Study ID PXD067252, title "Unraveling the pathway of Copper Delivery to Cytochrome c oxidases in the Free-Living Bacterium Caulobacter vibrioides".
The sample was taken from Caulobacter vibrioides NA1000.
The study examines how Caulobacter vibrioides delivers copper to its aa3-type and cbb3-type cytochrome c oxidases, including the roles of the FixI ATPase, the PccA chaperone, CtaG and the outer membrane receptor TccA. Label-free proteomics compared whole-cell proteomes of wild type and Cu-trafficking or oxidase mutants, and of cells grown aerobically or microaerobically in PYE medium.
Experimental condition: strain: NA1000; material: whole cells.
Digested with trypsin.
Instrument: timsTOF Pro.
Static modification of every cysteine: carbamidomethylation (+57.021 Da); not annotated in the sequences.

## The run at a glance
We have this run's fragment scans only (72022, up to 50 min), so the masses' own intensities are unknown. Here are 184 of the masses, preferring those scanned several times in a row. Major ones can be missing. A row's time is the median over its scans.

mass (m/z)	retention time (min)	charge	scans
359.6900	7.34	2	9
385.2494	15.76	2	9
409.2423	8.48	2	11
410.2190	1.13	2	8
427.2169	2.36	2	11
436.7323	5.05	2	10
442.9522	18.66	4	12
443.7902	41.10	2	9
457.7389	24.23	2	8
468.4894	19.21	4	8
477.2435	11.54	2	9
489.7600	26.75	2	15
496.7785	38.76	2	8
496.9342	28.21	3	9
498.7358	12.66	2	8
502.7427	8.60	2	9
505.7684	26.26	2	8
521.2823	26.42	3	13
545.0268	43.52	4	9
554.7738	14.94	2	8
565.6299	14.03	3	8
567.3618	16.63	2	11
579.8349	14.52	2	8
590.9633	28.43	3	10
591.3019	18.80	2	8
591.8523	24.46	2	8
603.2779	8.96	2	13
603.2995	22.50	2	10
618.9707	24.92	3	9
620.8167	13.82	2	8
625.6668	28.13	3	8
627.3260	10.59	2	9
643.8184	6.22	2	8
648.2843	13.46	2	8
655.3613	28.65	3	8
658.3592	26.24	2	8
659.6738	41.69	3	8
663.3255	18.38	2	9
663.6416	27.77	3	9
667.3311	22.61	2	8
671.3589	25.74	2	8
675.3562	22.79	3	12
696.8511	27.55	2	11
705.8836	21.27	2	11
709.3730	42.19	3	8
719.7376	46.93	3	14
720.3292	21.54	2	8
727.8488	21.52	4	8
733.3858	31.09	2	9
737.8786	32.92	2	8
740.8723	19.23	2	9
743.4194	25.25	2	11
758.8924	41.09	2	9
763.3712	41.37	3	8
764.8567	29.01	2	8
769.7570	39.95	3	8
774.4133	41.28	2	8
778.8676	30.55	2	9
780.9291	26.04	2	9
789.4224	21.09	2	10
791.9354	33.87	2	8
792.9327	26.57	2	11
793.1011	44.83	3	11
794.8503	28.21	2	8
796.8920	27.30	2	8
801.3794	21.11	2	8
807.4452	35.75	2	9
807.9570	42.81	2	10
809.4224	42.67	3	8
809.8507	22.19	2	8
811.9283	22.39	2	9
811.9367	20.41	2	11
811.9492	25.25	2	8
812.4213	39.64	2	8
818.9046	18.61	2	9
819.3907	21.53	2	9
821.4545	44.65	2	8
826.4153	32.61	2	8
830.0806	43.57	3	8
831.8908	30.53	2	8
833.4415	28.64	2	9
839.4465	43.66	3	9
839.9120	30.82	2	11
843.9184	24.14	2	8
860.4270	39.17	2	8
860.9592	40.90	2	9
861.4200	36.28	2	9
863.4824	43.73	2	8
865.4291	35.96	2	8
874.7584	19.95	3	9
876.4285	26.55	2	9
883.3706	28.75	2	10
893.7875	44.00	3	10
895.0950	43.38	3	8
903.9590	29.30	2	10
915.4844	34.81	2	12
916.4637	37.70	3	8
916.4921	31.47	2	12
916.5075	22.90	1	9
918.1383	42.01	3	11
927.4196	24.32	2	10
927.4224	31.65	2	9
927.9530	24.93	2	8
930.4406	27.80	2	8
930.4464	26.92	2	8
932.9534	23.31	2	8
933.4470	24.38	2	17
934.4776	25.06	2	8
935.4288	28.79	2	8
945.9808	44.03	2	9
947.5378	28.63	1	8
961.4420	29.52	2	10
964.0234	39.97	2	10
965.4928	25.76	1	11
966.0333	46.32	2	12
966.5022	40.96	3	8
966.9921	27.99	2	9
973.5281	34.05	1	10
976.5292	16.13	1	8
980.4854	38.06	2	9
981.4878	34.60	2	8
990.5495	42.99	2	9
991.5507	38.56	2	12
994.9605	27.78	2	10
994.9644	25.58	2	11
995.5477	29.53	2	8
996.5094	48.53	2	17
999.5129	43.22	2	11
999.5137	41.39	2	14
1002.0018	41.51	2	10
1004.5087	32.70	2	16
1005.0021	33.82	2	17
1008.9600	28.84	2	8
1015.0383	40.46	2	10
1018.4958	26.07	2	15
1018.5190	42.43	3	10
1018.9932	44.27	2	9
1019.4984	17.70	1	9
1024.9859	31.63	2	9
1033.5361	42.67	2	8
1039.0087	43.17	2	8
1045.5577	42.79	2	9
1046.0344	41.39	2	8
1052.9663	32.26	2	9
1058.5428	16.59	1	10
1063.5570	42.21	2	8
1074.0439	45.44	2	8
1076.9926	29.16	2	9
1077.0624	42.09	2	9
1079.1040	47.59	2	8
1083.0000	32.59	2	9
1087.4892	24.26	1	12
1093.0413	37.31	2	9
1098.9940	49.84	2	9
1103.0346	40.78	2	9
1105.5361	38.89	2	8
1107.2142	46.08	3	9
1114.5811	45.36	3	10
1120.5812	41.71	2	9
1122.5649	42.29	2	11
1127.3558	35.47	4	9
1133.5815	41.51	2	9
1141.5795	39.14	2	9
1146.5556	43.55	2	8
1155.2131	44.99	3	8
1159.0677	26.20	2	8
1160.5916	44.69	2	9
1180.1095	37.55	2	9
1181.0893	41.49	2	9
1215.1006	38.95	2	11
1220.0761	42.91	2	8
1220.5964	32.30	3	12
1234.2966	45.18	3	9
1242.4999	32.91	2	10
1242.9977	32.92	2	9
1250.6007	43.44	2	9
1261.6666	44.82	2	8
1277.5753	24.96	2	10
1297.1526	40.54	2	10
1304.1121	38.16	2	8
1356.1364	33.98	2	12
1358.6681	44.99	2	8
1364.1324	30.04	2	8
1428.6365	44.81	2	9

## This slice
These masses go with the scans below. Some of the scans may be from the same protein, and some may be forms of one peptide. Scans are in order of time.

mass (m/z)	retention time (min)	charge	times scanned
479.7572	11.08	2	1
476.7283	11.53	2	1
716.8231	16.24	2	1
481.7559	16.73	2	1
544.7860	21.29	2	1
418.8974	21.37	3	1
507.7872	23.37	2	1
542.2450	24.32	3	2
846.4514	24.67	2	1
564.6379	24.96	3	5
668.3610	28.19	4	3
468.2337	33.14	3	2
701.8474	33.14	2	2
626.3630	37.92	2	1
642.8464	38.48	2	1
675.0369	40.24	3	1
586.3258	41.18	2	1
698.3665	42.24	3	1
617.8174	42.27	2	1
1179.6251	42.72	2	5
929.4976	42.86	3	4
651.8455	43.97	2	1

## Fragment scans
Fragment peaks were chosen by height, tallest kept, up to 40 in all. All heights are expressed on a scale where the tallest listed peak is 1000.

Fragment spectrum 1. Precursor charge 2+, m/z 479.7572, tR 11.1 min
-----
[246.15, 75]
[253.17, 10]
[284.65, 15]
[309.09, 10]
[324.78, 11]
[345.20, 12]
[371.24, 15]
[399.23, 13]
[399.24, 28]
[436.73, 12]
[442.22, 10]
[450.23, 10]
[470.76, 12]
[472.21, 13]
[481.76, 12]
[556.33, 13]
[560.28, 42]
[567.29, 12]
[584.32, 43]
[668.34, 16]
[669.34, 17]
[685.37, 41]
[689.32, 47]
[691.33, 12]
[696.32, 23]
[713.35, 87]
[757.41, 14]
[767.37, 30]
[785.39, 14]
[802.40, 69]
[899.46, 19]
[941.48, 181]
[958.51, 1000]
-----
Explained peaks: 246.15 is y2 | 253.17 is b2-NH3 | 371.24 is a3 | 399.24 is b3 | 470.76 is precursor-H2O^2 | 472.21 is y4-NH3 | 560.28 is y5 | 567.29 is b5-NH3 | 584.32 is b5 | 689.32 is y6 | 696.32 is b6-NH3 | 713.35 is b6 | 767.37 is b7-NH3 | 785.39 is y7-NH3 | 802.40 is y7 | 958.51 is precursor
Peptide: RIEANEAR
Match confidence: high, 99%
Source protein: YjgP/YjgQ family membrane permease (CCNA_01761, A0A0H3C7C4)

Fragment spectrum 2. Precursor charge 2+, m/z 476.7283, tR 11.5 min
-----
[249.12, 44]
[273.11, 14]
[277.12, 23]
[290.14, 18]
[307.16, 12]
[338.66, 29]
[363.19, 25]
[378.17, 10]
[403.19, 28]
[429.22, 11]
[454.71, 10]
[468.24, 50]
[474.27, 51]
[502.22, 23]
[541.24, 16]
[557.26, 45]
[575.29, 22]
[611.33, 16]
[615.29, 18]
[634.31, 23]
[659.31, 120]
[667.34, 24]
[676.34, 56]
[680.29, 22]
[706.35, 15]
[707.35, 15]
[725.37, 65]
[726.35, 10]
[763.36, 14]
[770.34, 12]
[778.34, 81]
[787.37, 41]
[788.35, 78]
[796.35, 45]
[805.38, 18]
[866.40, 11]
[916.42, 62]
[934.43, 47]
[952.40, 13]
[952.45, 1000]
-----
Explained peaks: 249.12 is a2 | 277.12 is b2 | 290.14 is y2 | 378.17 is b3 | 403.19 is y6^2 | 429.22 is y3-NH3 | 502.22 is internal-TERD | 575.29 is y4 | 659.31 is y5-NH3 | 676.34 is y5 | 778.34 is b6 | 787.37 is y6-H2O | 788.35 is y6-NH3 | 805.38 is y6 | 952.45 is precursor
Peptide: FETERDR
Match confidence: high, 99%
Source protein: YjgP/YjgQ family membrane permease (CCNA_01761, A0A0H3C7C4)

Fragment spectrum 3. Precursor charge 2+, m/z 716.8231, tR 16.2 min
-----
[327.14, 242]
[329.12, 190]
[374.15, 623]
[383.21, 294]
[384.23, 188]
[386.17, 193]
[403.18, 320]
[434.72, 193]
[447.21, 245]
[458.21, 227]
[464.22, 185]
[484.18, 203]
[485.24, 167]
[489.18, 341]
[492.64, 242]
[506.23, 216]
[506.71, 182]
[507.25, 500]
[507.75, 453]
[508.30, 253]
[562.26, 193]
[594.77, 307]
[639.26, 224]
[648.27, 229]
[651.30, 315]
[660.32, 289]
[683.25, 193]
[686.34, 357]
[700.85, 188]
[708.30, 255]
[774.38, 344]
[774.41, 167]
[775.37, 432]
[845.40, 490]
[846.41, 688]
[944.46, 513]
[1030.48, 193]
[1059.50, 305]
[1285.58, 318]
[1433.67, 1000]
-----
Explained peaks: 374.15 is b3 | 383.21 is y3 | 464.22 is y8-NH3^2 | 489.18 is b4 | 651.30 is y11^2 | 660.32 is y5 | 708.30 is precursor-NH3^2 | 774.38 is y6 | 845.40 is y7 | 944.46 is y8 | 1059.50 is y9
Peptide: MNQDVANNYHAR
Match confidence: high, 99%
Source protein: AraC-family transcriptional regulator (CCNA_02611, A0A0H3CCK2)

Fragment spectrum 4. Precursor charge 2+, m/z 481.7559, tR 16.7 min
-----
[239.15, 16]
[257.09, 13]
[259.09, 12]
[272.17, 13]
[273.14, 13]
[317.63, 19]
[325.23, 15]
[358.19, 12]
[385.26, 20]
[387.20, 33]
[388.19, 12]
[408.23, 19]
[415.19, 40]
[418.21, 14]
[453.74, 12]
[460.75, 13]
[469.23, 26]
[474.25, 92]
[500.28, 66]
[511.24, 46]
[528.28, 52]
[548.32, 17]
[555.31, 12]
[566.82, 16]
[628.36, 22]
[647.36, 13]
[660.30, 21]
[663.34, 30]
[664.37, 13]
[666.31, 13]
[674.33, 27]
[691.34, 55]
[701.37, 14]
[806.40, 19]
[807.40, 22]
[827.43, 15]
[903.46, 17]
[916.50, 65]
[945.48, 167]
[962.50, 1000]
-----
Explained peaks: 272.17 is y2 | 387.20 is a3 | 415.19 is b3 | 418.21 is y3-NH3 | 500.28 is a4 | 511.24 is b4-NH3 | 528.28 is b4 | 548.32 is y4 | 663.34 is a5 | 691.34 is b5 | 806.40 is y6 | 962.50 is precursor
Peptide: REEIYPR
Match confidence: very low, 30%
Source protein: Poly(3-hydroxyalkanoate) depolymerase (CCNA_00250, A0A0H3C4T8), if the peptide is right

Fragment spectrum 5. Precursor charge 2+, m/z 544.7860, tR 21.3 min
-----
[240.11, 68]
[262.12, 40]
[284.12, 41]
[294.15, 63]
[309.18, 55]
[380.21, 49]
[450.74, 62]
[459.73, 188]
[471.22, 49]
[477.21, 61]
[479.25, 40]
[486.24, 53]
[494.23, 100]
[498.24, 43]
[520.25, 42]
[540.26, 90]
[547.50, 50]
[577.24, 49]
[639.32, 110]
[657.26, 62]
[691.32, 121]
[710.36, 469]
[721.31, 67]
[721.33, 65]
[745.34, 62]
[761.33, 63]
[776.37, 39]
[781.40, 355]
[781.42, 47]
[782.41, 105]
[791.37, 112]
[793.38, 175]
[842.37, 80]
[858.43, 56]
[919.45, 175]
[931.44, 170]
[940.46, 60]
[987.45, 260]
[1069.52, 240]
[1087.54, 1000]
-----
Explained peaks: 459.73 is y8^2 | 540.26 is y4 | 639.32 is y5 | 710.36 is y6 | 781.40 is y7
Peptide: LGHAAVMAYR
Match confidence: high, 99%
Source protein: EcsC family protein (CCNA_01786, A0A0H3CAB3)

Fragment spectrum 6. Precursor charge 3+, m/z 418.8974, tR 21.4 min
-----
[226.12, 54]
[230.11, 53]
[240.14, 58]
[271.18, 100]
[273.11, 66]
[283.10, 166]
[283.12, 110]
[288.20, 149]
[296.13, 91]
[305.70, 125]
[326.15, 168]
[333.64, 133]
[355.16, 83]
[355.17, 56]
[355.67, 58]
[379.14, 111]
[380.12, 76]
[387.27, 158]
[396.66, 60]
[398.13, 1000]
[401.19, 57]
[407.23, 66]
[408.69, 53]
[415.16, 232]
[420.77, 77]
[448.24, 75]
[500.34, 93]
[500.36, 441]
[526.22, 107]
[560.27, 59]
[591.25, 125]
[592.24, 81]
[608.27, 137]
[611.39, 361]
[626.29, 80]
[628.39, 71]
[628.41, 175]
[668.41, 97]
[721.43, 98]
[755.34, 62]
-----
Explained peaks: 271.18 is y2-NH3 | 283.10 is b3-H2O | 288.20 is y2 | 387.27 is y3 | 398.13 is b4-H2O | 500.36 is y4 | 526.22 is b5-H2O | 611.39 is y5-NH3 | 628.41 is y5
Peptide: QGDDKT(-18.01)QIVIR
Match confidence: very low, 35%
Runners-up: QGDD(-18.01)KTQIVIR (very low, 30%); QGD(-18.01)DKTQIVIR (very low, 25%)
Source protein: YjgP/YjgQ family membrane permease (CCNA_01761, A0A0H3C7C4)

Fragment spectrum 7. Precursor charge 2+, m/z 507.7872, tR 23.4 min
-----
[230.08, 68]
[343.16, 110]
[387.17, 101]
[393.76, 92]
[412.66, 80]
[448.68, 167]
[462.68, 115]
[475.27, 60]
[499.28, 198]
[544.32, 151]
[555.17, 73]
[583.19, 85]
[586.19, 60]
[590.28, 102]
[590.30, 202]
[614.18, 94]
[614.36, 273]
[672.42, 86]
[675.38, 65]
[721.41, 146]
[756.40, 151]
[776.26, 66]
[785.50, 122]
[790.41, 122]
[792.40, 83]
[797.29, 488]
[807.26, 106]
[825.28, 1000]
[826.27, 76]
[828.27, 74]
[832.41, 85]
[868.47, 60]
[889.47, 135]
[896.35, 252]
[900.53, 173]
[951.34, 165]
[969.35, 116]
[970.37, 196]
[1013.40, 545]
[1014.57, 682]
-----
Explained peaks: 230.08 is b2 | 343.16 is b3 | 499.28 is precursor-NH3^2 | 544.32 is y4 | 590.30 is b5-H2O | 672.42 is y5 | 721.41 is b6 | 785.50 is y6 | 868.47 is b7 | 900.53 is y7 | 1014.57 is precursor
Peptide: NDLKHIFK
Match confidence: high, 99%
Source protein: TetR family transcriptional regulator (CCNA_00769, A0A0H3C4K4)

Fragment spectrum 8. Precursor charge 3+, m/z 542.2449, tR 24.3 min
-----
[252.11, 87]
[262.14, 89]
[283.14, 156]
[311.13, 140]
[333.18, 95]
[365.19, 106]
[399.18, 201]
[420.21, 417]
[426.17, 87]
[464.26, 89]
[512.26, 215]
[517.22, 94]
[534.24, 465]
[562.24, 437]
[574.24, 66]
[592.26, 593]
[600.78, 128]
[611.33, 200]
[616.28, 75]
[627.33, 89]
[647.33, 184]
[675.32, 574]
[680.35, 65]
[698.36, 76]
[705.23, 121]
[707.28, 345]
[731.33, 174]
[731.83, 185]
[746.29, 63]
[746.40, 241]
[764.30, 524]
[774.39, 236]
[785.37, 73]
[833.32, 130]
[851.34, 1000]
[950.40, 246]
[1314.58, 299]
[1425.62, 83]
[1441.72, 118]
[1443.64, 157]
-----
Explained peaks: 252.11 is internal-NH | 262.14 is y2 | 283.14 is a2 | 311.13 is b2 | 333.18 is y3 | 365.19 is internal-NHL | 399.18 is internal-FNH | 420.21 is y4 | 426.17 is y9^2 | 464.26 is internal-NHLV | 512.26 is internal-FNHL | 517.22 is y5-H2O | 534.24 is a4 | 562.24 is b4 | 574.24 is y6-H2O | 592.26 is y6 | 600.78 is y12^2 | 647.33 is a5 | 675.32 is b5 | 707.28 is y7 | 731.33 is y14^2 | 731.83 is y14^2+i | 746.29 is y8-H2O | 746.40 is a6 | 764.30 is y8 | 774.39 is b6 | 833.32 is y9-H2O | 851.34 is y9 | 950.40 is y10 | 1314.58 is y13 | 1443.64 is y14-H2O
Peptide: YFNHLVSGDGDSADK
Match confidence: high, 99%
Source protein: Poly(3-hydroxyalkanoate) depolymerase (CCNA_00250, A0A0H3C4T8)

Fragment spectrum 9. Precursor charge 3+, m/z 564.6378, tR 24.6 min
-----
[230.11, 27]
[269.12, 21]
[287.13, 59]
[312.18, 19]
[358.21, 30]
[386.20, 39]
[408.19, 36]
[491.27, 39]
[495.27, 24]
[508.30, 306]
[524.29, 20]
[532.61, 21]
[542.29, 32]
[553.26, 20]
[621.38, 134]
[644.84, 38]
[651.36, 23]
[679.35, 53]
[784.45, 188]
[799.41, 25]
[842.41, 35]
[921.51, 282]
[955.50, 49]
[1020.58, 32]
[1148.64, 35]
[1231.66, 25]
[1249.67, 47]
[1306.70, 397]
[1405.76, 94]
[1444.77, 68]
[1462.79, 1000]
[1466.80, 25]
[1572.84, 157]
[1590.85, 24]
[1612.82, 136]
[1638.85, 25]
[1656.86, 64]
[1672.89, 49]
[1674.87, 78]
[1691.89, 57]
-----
Explained peaks: 230.11 is b2 | 269.12 is b3-H2O | 287.13 is b3 | 312.18 is y2 | 386.20 is b4 | 491.27 is y4-NH3 | 508.30 is y4 | 621.38 is y5 | 644.84 is y11-H2O^2 | 784.45 is y6 | 921.51 is y7 | 1020.58 is y8 | 1148.64 is y9 | 1231.66 is y10-H2O | 1249.67 is y10 | 1306.70 is y11 | 1405.76 is y12 | 1444.77 is y13-H2O | 1462.79 is y13 | 1572.84 is y14-H2O | 1590.85 is y14 | 1691.89 is precursor
Peptide: TQGVGTQVHYIPVHR
Match confidence: high, 99%
Source protein: WecE-family cell wall biogenesis enzyme (CCNA_00234, A0A0H3C5G4)

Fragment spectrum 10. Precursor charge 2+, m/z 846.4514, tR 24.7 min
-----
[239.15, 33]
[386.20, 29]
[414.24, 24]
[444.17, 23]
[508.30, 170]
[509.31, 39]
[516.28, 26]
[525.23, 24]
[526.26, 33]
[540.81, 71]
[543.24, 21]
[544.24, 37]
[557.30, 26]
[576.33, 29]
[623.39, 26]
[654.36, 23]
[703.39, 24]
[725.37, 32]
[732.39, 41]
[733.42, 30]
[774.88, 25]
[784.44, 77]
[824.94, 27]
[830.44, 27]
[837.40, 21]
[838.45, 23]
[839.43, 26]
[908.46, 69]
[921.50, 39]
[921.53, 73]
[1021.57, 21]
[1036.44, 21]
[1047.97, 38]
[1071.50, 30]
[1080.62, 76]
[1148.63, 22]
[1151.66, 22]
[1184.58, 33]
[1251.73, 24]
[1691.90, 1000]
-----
Same neutral mass as scan 9, in a different charge state and at about the same time. The peaks in common include scan 9's b4, y4, y6, y7 and y9.
Explained peaks: 386.20 is b4 | 508.30 is y4 | 526.26 is b6-H2O | 703.39 is y12^2 | 784.44 is y6 | 908.46 is b9 | 921.50 is y7 | 1071.50 is b10 | 1148.63 is y9 | 1184.58 is b11 | 1691.90 is precursor
Peptide: TQGVGTQVHYIPVHR
Match confidence: high, 99%
Source protein: WecE-family cell wall biogenesis enzyme (CCNA_00234, A0A0H3C5G4)

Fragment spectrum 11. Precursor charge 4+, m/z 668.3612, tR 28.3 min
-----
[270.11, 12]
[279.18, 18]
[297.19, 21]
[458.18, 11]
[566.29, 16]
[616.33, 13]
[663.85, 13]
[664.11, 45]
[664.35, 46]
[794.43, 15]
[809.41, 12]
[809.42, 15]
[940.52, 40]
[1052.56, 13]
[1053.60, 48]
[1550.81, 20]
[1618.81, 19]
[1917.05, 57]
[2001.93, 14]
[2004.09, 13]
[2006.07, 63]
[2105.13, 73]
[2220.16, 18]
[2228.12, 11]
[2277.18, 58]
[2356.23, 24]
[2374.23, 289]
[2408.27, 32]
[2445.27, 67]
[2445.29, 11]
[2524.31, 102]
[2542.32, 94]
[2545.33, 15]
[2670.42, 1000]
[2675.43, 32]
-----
Explained peaks: 270.11 is internal-PGD | 279.18 is b3-H2O | 297.19 is b3 | 566.29 is b6 | 616.33 is y6 | 663.85 is precursor-H2O^4 | 664.11 is precursor-NH3^4 | 664.35 is precursor-NH3^4+i | 809.41 is b16^2 | 940.52 is y9 | 1053.60 is y10 | 1550.81 is y15 | 1917.05 is y18 | 2004.09 is y19 | 2105.13 is y20 | 2220.16 is y21 | 2277.18 is y22 | 2356.23 is y23-H2O | 2374.23 is y23 | 2445.27 is y24 | 2524.31 is b25 | 2542.32 is y25 | 2670.42 is precursor
Peptide: KPAPGDTSPIRPPSSELPARPVSADK
Match confidence: high, 99%
Source protein: Type I secretion outer membrane protein RsaFa (rsaFa, A0A0H3C731)

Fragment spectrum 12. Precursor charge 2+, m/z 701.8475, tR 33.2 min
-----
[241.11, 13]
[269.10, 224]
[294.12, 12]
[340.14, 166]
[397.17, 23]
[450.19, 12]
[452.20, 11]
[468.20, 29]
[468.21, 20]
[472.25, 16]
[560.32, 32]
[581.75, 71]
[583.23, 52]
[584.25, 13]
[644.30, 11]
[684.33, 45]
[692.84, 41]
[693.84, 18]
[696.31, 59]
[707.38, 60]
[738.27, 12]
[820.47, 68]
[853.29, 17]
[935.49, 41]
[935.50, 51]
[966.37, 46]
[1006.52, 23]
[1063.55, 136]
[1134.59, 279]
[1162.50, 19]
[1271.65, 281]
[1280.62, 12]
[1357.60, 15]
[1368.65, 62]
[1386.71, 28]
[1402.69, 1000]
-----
Explained peaks: 241.11 is a2 | 269.10 is b2 | 340.14 is b3 | 397.17 is b4 | 450.19 is b5-H2O | 468.20 is b5 | 472.25 is y4-NH3 | 560.32 is y5 | 583.23 is b6 | 692.84 is precursor-H2O^2 | 696.31 is b7 | 707.38 is y6 | 820.47 is y7 | 935.50 is y8 | 1006.52 is y9 | 1063.55 is y10 | 1134.59 is y11 | 1271.65 is y12 | 1402.69 is precursor
Peptide: MHAGADLFANVTR
Match confidence: high, 99%
Source protein: Poly(3-hydroxyalkanoate) depolymerase (CCNA_00250, A0A0H3C4T8)

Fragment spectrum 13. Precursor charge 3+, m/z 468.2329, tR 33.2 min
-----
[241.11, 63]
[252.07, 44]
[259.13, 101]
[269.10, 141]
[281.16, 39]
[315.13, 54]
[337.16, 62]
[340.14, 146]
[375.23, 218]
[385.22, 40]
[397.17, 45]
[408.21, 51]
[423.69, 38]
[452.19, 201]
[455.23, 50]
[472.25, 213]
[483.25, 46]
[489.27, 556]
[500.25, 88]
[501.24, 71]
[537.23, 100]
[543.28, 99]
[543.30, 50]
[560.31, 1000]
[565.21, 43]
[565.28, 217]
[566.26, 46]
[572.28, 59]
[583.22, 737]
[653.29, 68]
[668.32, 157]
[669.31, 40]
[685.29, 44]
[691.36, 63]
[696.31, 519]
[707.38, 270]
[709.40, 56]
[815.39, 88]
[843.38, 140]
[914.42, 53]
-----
Same neutral mass as scan 12, at another charge and at about the same time. Shared peaks include scan 12's b2, b3, b4, b6, b7, y5 and y6.
Explained peaks: 241.11 is a2 | 259.13 is y2-NH3 | 269.10 is b2 | 315.13 is internal-AGAD | 337.16 is internal-HAGA | 340.14 is b3 | 375.23 is y3 | 397.17 is b4 | 472.25 is y4-NH3 | 489.27 is y4 | 543.28 is y5-NH3 | 560.31 is y5 | 565.21 is b6-H2O | 583.22 is b6 | 696.31 is b7 | 707.38 is y6 | 843.38 is b8 | 914.42 is b9
Peptide: MHAGADLFANVTR
Match confidence: high, 99%
Source protein: Poly(3-hydroxyalkanoate) depolymerase (CCNA_00250, A0A0H3C4T8)

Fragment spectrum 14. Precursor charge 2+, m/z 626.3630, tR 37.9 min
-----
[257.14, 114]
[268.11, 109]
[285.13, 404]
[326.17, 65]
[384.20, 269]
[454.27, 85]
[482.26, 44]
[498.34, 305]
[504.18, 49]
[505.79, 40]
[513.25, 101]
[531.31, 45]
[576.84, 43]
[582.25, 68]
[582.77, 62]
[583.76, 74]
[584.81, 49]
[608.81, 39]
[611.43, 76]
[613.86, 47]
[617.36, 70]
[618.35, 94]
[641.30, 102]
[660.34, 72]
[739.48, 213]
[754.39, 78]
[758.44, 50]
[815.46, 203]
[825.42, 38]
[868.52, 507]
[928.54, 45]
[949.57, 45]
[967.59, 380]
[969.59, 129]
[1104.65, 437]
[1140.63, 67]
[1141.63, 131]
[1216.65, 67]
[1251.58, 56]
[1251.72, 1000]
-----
Explained peaks: 257.14 is a2 | 285.13 is b2 | 384.20 is b3 | 498.34 is y4 | 513.25 is b4 | 611.43 is y5 | 617.36 is precursor-H2O^2 | 641.30 is b5 | 739.48 is y6 | 754.39 is b6 | 868.52 is y7 | 967.59 is y8 | 1104.65 is y9 | 1251.72 is precursor
Peptide: FHVEQLPLLR
Match confidence: high, 99%
Source protein: TetR family transcriptional regulator (CCNA_00769, A0A0H3C4K4)

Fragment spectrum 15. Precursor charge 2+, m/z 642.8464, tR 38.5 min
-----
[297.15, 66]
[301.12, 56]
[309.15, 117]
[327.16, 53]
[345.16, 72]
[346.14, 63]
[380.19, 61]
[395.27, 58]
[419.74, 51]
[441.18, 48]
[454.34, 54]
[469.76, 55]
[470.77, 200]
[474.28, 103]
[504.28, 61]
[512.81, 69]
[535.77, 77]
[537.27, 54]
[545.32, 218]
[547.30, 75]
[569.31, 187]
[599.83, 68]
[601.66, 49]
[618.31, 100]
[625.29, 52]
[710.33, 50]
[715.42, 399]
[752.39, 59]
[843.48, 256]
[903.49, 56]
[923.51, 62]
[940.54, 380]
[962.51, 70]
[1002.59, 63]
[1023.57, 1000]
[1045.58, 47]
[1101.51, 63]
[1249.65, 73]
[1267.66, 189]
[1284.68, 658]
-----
Explained peaks: 297.15 is internal-PQA | 309.15 is internal-T(-18.01)PQ | 345.16 is b3 | 380.19 is internal-T(-18.01)PQA | 470.77 is y8^2 | 474.28 is y3 | 545.32 is y4 | 569.31 is y10^2 | 715.42 is y6 | 843.48 is y7 | 923.51 is y8-NH3 | 940.54 is y8 | 1023.57 is y9 | 1284.68 is precursor
Peptide: FNT(-18.01)PQAVALWR
Match confidence: fairly high, 90%
Source protein: YjgP/YjgQ family membrane permease (CCNA_01761, A0A0H3C7C4)

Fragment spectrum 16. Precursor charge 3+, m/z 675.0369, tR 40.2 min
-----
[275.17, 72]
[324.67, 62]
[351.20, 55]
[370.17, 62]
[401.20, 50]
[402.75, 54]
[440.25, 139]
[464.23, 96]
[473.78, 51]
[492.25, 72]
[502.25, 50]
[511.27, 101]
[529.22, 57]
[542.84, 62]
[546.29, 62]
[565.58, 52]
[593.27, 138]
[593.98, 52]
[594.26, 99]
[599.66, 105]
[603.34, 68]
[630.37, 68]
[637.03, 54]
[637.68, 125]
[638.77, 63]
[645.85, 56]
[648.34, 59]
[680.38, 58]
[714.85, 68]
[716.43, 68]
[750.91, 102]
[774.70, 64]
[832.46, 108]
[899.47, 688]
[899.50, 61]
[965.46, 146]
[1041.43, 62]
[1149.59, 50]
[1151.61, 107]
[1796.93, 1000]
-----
Explained peaks: 401.20 is internal-SAIE | 440.25 is internal-PDKV | 464.23 is y4 | 593.27 is y5 | 648.34 is internal-PDKVHA | 965.46 is y9 | 1149.59 is y11 | 1796.93 is y17
Peptide: IIPDKVHAAITSAIEGMTR
Match confidence: fairly high, 90%
Source protein: EcsC family protein (CCNA_01786, A0A0H3CAB3)

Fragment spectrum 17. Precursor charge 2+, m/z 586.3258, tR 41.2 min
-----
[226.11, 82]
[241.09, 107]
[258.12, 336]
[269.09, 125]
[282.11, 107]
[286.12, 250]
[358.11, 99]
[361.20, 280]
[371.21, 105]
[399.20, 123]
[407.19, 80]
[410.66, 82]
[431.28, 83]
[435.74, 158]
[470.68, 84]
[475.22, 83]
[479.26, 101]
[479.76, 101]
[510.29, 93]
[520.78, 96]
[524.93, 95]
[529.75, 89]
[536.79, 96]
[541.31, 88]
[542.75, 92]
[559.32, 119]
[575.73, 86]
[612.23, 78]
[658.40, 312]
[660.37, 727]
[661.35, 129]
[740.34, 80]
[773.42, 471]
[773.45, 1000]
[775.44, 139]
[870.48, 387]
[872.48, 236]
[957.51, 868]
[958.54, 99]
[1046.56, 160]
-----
Explained peaks: 361.20 is y2 | 435.74 is y7^2 | 479.26 is y8^2 | 510.29 is internal-PDLLA | 658.40 is y5 | 773.42 is y6 | 870.48 is y7 | 957.51 is y8
Peptide: TLSPDLLAWR
Match confidence: high, 99%
Source protein: EcsC family protein (CCNA_01786, A0A0H3CAB3)

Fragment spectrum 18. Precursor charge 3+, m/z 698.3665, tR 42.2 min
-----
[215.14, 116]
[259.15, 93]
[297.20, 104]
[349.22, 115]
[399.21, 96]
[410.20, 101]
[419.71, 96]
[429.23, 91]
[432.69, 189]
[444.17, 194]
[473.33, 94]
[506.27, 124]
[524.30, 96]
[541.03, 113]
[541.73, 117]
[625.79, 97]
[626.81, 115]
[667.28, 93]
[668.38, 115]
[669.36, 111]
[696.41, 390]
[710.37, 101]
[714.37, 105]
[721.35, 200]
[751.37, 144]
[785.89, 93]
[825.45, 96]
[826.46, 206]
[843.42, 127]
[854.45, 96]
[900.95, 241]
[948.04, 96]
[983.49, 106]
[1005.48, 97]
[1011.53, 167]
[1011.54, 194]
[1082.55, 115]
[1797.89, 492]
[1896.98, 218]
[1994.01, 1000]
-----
Explained peaks: 506.27 is y8^2 | 524.30 is b5 | 696.41 is y6 | 825.45 is y7 | 983.49 is b10 | 1011.54 is y8 | 1082.55 is b11 | 1797.89 is y16 | 1896.98 is y17 | 1994.01 is y18
Peptide: VPVIDDGGVMVWESHAILR
Match confidence: fairly high, 90%
Source protein: Glutathione S-transferase (CCNA_02730, A0A0H3CBD5)

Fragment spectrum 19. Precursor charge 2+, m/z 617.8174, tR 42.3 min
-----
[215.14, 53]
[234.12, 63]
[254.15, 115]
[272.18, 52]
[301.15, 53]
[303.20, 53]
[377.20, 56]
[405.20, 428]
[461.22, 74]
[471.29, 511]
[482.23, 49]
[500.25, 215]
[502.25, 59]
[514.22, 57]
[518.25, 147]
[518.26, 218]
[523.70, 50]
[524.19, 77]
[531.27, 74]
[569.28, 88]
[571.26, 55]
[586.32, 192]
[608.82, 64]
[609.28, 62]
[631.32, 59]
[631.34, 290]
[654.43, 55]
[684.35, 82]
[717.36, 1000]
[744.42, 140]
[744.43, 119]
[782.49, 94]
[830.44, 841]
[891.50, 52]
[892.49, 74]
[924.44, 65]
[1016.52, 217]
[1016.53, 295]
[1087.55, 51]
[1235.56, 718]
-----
Explained peaks: 303.20 is y3 | 377.20 is a3 | 405.20 is b3 | 471.29 is y5 | 500.25 is y9-NH3^2 | 502.25 is internal-AWLM | 586.32 is y6 | 717.36 is y7 | 830.44 is y8 | 1016.53 is y9 | 1087.55 is y10
Peptide: FAWLMDPAGVK
Match confidence: high, 99%
Source protein: Glyoxalase family protein (CCNA_02226, A0A0H3CA53)

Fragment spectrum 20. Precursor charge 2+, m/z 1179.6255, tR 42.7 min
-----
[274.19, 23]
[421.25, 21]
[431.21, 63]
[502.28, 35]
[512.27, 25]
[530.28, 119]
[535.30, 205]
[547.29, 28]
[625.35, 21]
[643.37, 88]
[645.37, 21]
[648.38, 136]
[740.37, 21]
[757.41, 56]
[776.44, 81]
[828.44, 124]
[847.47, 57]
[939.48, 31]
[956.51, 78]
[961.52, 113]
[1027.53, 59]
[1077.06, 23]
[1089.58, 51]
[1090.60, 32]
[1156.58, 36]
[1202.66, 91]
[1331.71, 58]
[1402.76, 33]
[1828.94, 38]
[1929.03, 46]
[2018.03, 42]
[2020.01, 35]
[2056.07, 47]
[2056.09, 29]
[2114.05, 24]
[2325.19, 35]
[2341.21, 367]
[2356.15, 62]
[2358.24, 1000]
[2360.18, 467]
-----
Explained peaks: 274.19 is y2 | 421.25 is y3 | 431.21 is b4 | 502.28 is a5 | 512.27 is b5-H2O | 530.28 is b5 | 535.30 is y4 | 625.35 is b6-H2O | 643.37 is b6 | 648.38 is y5 | 740.37 is b7-NH3 | 757.41 is b7 | 776.44 is y6 | 828.44 is b8 | 847.47 is y7 | 939.48 is b9-NH3 | 956.51 is b9 | 961.52 is y8 | 1027.53 is b10 | 1077.06 is y19-NH3^2 | 1089.58 is y9 | 1156.58 is b11 | 1202.66 is y10 | 1331.71 is y11 | 1402.76 is y12 | 1828.94 is y16 | 2358.24 is precursor
Peptide: STIEVLNAQAELQNAQINFVR
Match confidence: high, 99%
Source protein: Type I secretion outer membrane protein RsaFa (rsaFa, A0A0H3C731)

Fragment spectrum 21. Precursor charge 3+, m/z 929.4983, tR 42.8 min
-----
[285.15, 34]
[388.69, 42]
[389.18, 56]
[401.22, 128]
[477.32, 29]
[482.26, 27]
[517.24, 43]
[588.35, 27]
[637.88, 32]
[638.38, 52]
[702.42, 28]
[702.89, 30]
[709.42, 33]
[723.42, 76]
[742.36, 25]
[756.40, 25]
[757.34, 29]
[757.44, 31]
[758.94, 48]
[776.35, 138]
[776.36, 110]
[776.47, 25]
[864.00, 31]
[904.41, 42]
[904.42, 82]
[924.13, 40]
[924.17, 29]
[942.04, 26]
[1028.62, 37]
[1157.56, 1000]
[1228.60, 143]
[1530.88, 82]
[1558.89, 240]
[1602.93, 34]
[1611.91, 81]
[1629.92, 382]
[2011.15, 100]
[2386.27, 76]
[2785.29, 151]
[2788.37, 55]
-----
Explained peaks: 285.15 is internal-QVG | 388.69 is y6^2 | 389.18 is internal-QPY | 401.22 is y3 | 477.32 is b4 | 588.35 is b11^2 | 637.88 is b12^2 | 723.42 is b14^2 | 776.36 is y6 | 864.00 is b17^2 | 904.42 is y7 | 942.04 is b19^2 | 1028.62 is b10-H2O | 1157.56 is y10 | 1228.60 is y11 | 1558.89 is b15 | 1611.91 is b16-H2O | 1629.92 is b16 | 2011.15 is b20 | 2386.27 is b23
Peptide: LHLLAQVGTLEVGNLAPGVQPYDPER
Match confidence: fairly high, 90%
Source protein: Type I secretion outer membrane protein RsaFa (rsaFa, A0A0H3C731)

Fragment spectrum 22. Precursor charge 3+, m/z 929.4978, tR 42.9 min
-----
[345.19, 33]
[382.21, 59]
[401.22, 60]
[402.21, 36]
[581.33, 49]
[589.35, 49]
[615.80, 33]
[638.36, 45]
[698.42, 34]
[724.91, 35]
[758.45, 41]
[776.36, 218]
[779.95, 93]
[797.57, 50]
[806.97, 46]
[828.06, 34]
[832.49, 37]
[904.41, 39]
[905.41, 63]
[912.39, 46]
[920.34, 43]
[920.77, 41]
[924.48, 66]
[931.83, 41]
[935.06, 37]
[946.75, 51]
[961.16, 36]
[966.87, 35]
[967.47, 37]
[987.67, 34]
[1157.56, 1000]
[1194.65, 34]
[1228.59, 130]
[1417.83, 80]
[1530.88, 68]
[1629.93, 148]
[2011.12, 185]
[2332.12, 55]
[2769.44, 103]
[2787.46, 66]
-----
The same precursor as scan 21 and at about the same time. Shared peaks include that scan's b16, b20, y3, y6, y7, y10 and y11.
Explained peaks: 382.21 is internal-PGVQ | 401.22 is y3 | 758.45 is b7-NH3 | 776.36 is y6 | 779.95 is b15^2 | 806.97 is b16-NH3^2 | 832.49 is b8 | 904.41 is y7 | 1157.56 is y10 | 1228.59 is y11 | 1629.93 is b16 | 2011.12 is b20
Peptide: LHLLAQVGTLEVGNLAPGVQPYDPER
Match confidence: low, 60%
Source protein: Type I secretion outer membrane protein RsaFa (rsaFa, A0A0H3C731), if the peptide is right

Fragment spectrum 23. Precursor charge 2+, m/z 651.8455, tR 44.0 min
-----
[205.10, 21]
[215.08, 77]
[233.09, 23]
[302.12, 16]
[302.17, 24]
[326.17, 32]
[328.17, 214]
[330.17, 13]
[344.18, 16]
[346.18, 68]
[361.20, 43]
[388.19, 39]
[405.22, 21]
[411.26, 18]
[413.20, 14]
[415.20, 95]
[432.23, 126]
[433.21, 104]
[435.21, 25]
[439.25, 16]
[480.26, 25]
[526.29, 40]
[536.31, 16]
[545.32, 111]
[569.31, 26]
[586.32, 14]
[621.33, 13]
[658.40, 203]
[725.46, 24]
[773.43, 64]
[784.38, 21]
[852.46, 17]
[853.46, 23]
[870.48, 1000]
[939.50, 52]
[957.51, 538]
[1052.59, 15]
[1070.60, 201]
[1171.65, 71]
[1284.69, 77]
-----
Compared with scan 17, the neutral mass is about 131.04 Da heavier. Shared peaks include that scan's y2, y5, y6, y7 and y8.
Explained peaks: 205.10 is a2 | 215.08 is b2-H2O | 233.09 is b2 | 326.17 is internal-PDL | 328.17 is b3-H2O | 346.18 is b3 | 361.20 is y2 | 405.22 is a4 | 413.20 is internal-LSPD | 415.20 is b4-H2O | 432.23 is y3 | 433.21 is b4 | 439.25 is internal-PDLL | 545.32 is y4 | 586.32 is y10^2 | 658.40 is y5 | 773.43 is y6 | 852.46 is y7-H2O | 853.46 is b8-H2O | 870.48 is y7 | 939.50 is y8-H2O | 957.51 is y8 | 1052.59 is y9-H2O | 1070.60 is y9 | 1171.65 is y10
Peptide: MTLSPDLLAWR
Match confidence: high, 99%
Source protein: EcsC family protein (CCNA_01786, A0A0H3CAB3)

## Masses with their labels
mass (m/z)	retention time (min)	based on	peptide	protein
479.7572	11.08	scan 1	RIEANEAR	YjgP/YjgQ family membrane permease (A0A0H3C7C4)
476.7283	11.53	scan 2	FETERDR	YjgP/YjgQ family membrane permease (A0A0H3C7C4)
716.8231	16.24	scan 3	MNQDVANNYHAR	AraC-family transcriptional regulator (A0A0H3CCK2)
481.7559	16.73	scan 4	REEIYPR (only a guess)	Poly(3-hydroxyalkanoate) depolymerase (A0A0H3C4T8), if the peptide is right
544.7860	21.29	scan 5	LGHAAVMAYR	EcsC family protein (A0A0H3CAB3)
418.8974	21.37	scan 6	QGDDKT(-18.01)QIVIR (site uncertain)	YjgP/YjgQ family membrane permease (A0A0H3C7C4)
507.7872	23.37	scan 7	NDLKHIFK	TetR family transcriptional regulator (A0A0H3C4K4)
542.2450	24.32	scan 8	YFNHLVSGDGDSADK	Poly(3-hydroxyalkanoate) depolymerase (A0A0H3C4T8)
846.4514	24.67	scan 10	TQGVGTQVHYIPVHR	WecE-family cell wall biogenesis enzyme (A0A0H3C5G4)
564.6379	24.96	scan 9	TQGVGTQVHYIPVHR	WecE-family cell wall biogenesis enzyme (A0A0H3C5G4)
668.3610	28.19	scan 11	KPAPGDTSPIRPPSSELPARPVSADK	rsaFa
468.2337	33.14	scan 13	MHAGADLFANVTR	Poly(3-hydroxyalkanoate) depolymerase (A0A0H3C4T8)
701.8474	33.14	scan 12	MHAGADLFANVTR	Poly(3-hydroxyalkanoate) depolymerase (A0A0H3C4T8)
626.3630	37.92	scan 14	FHVEQLPLLR	TetR family transcriptional regulator (A0A0H3C4K4)
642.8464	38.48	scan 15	FNT(-18.01)PQAVALWR	YjgP/YjgQ family membrane permease (A0A0H3C7C4)
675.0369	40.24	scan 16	IIPDKVHAAITSAIEGMTR	EcsC family protein (A0A0H3CAB3)
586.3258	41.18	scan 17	TLSPDLLAWR	EcsC family protein (A0A0H3CAB3)
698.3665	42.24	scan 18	VPVIDDGGVMVWESHAILR	Glutathione S-transferase (A0A0H3CBD5)
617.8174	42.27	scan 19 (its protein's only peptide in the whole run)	FAWLMDPAGVK	Glyoxalase family protein (A0A0H3CA53) (rests on one peptide)
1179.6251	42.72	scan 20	STIEVLNAQAELQNAQINFVR	rsaFa
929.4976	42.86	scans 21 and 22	LHLLAQVGTLEVGNLAPGVQPYDPER	rsaFa
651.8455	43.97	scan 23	MTLSPDLLAWR	EcsC family protein (A0A0H3CAB3)

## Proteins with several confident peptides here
- Scans 1, 2, 6 and 15: 4 peptides of YjgP/YjgQ family membrane permease (CCNA_01761, A0A0H3C7C4). These scans cover residues 134-140, 157-167, 201-208 and 249-259 of its 368 residues.
- Scans 5, 16, 17 and 23: 4 peptides of EcsC family protein (CCNA_01786, A0A0H3CAB3). These scans cover residues 1-11, 35-53 and 217-226 of its 246 residues.
- Scans 7 and 14: 2 peptides of TetR family transcriptional regulator (CCNA_00769, A0A0H3C4K4). These scans cover residues 114-123 and 142-149 of its 215 residues.
- Scans 8, 12 and 13: 2 peptides of Poly(3-hydroxyalkanoate) depolymerase (CCNA_00250, A0A0H3C4T8). These scans cover residues 43-55 and 279-293 of its 420 residues. Scan 4 may belong here too.
- Scans 11, 20 and 21: 3 peptides of Type I secretion outer membrane protein RsaFa (rsaFa, A0A0H3C731). These scans cover residues 391-411, 421-446 and 477-502 of its 527 residues. Scan 22 may belong here too.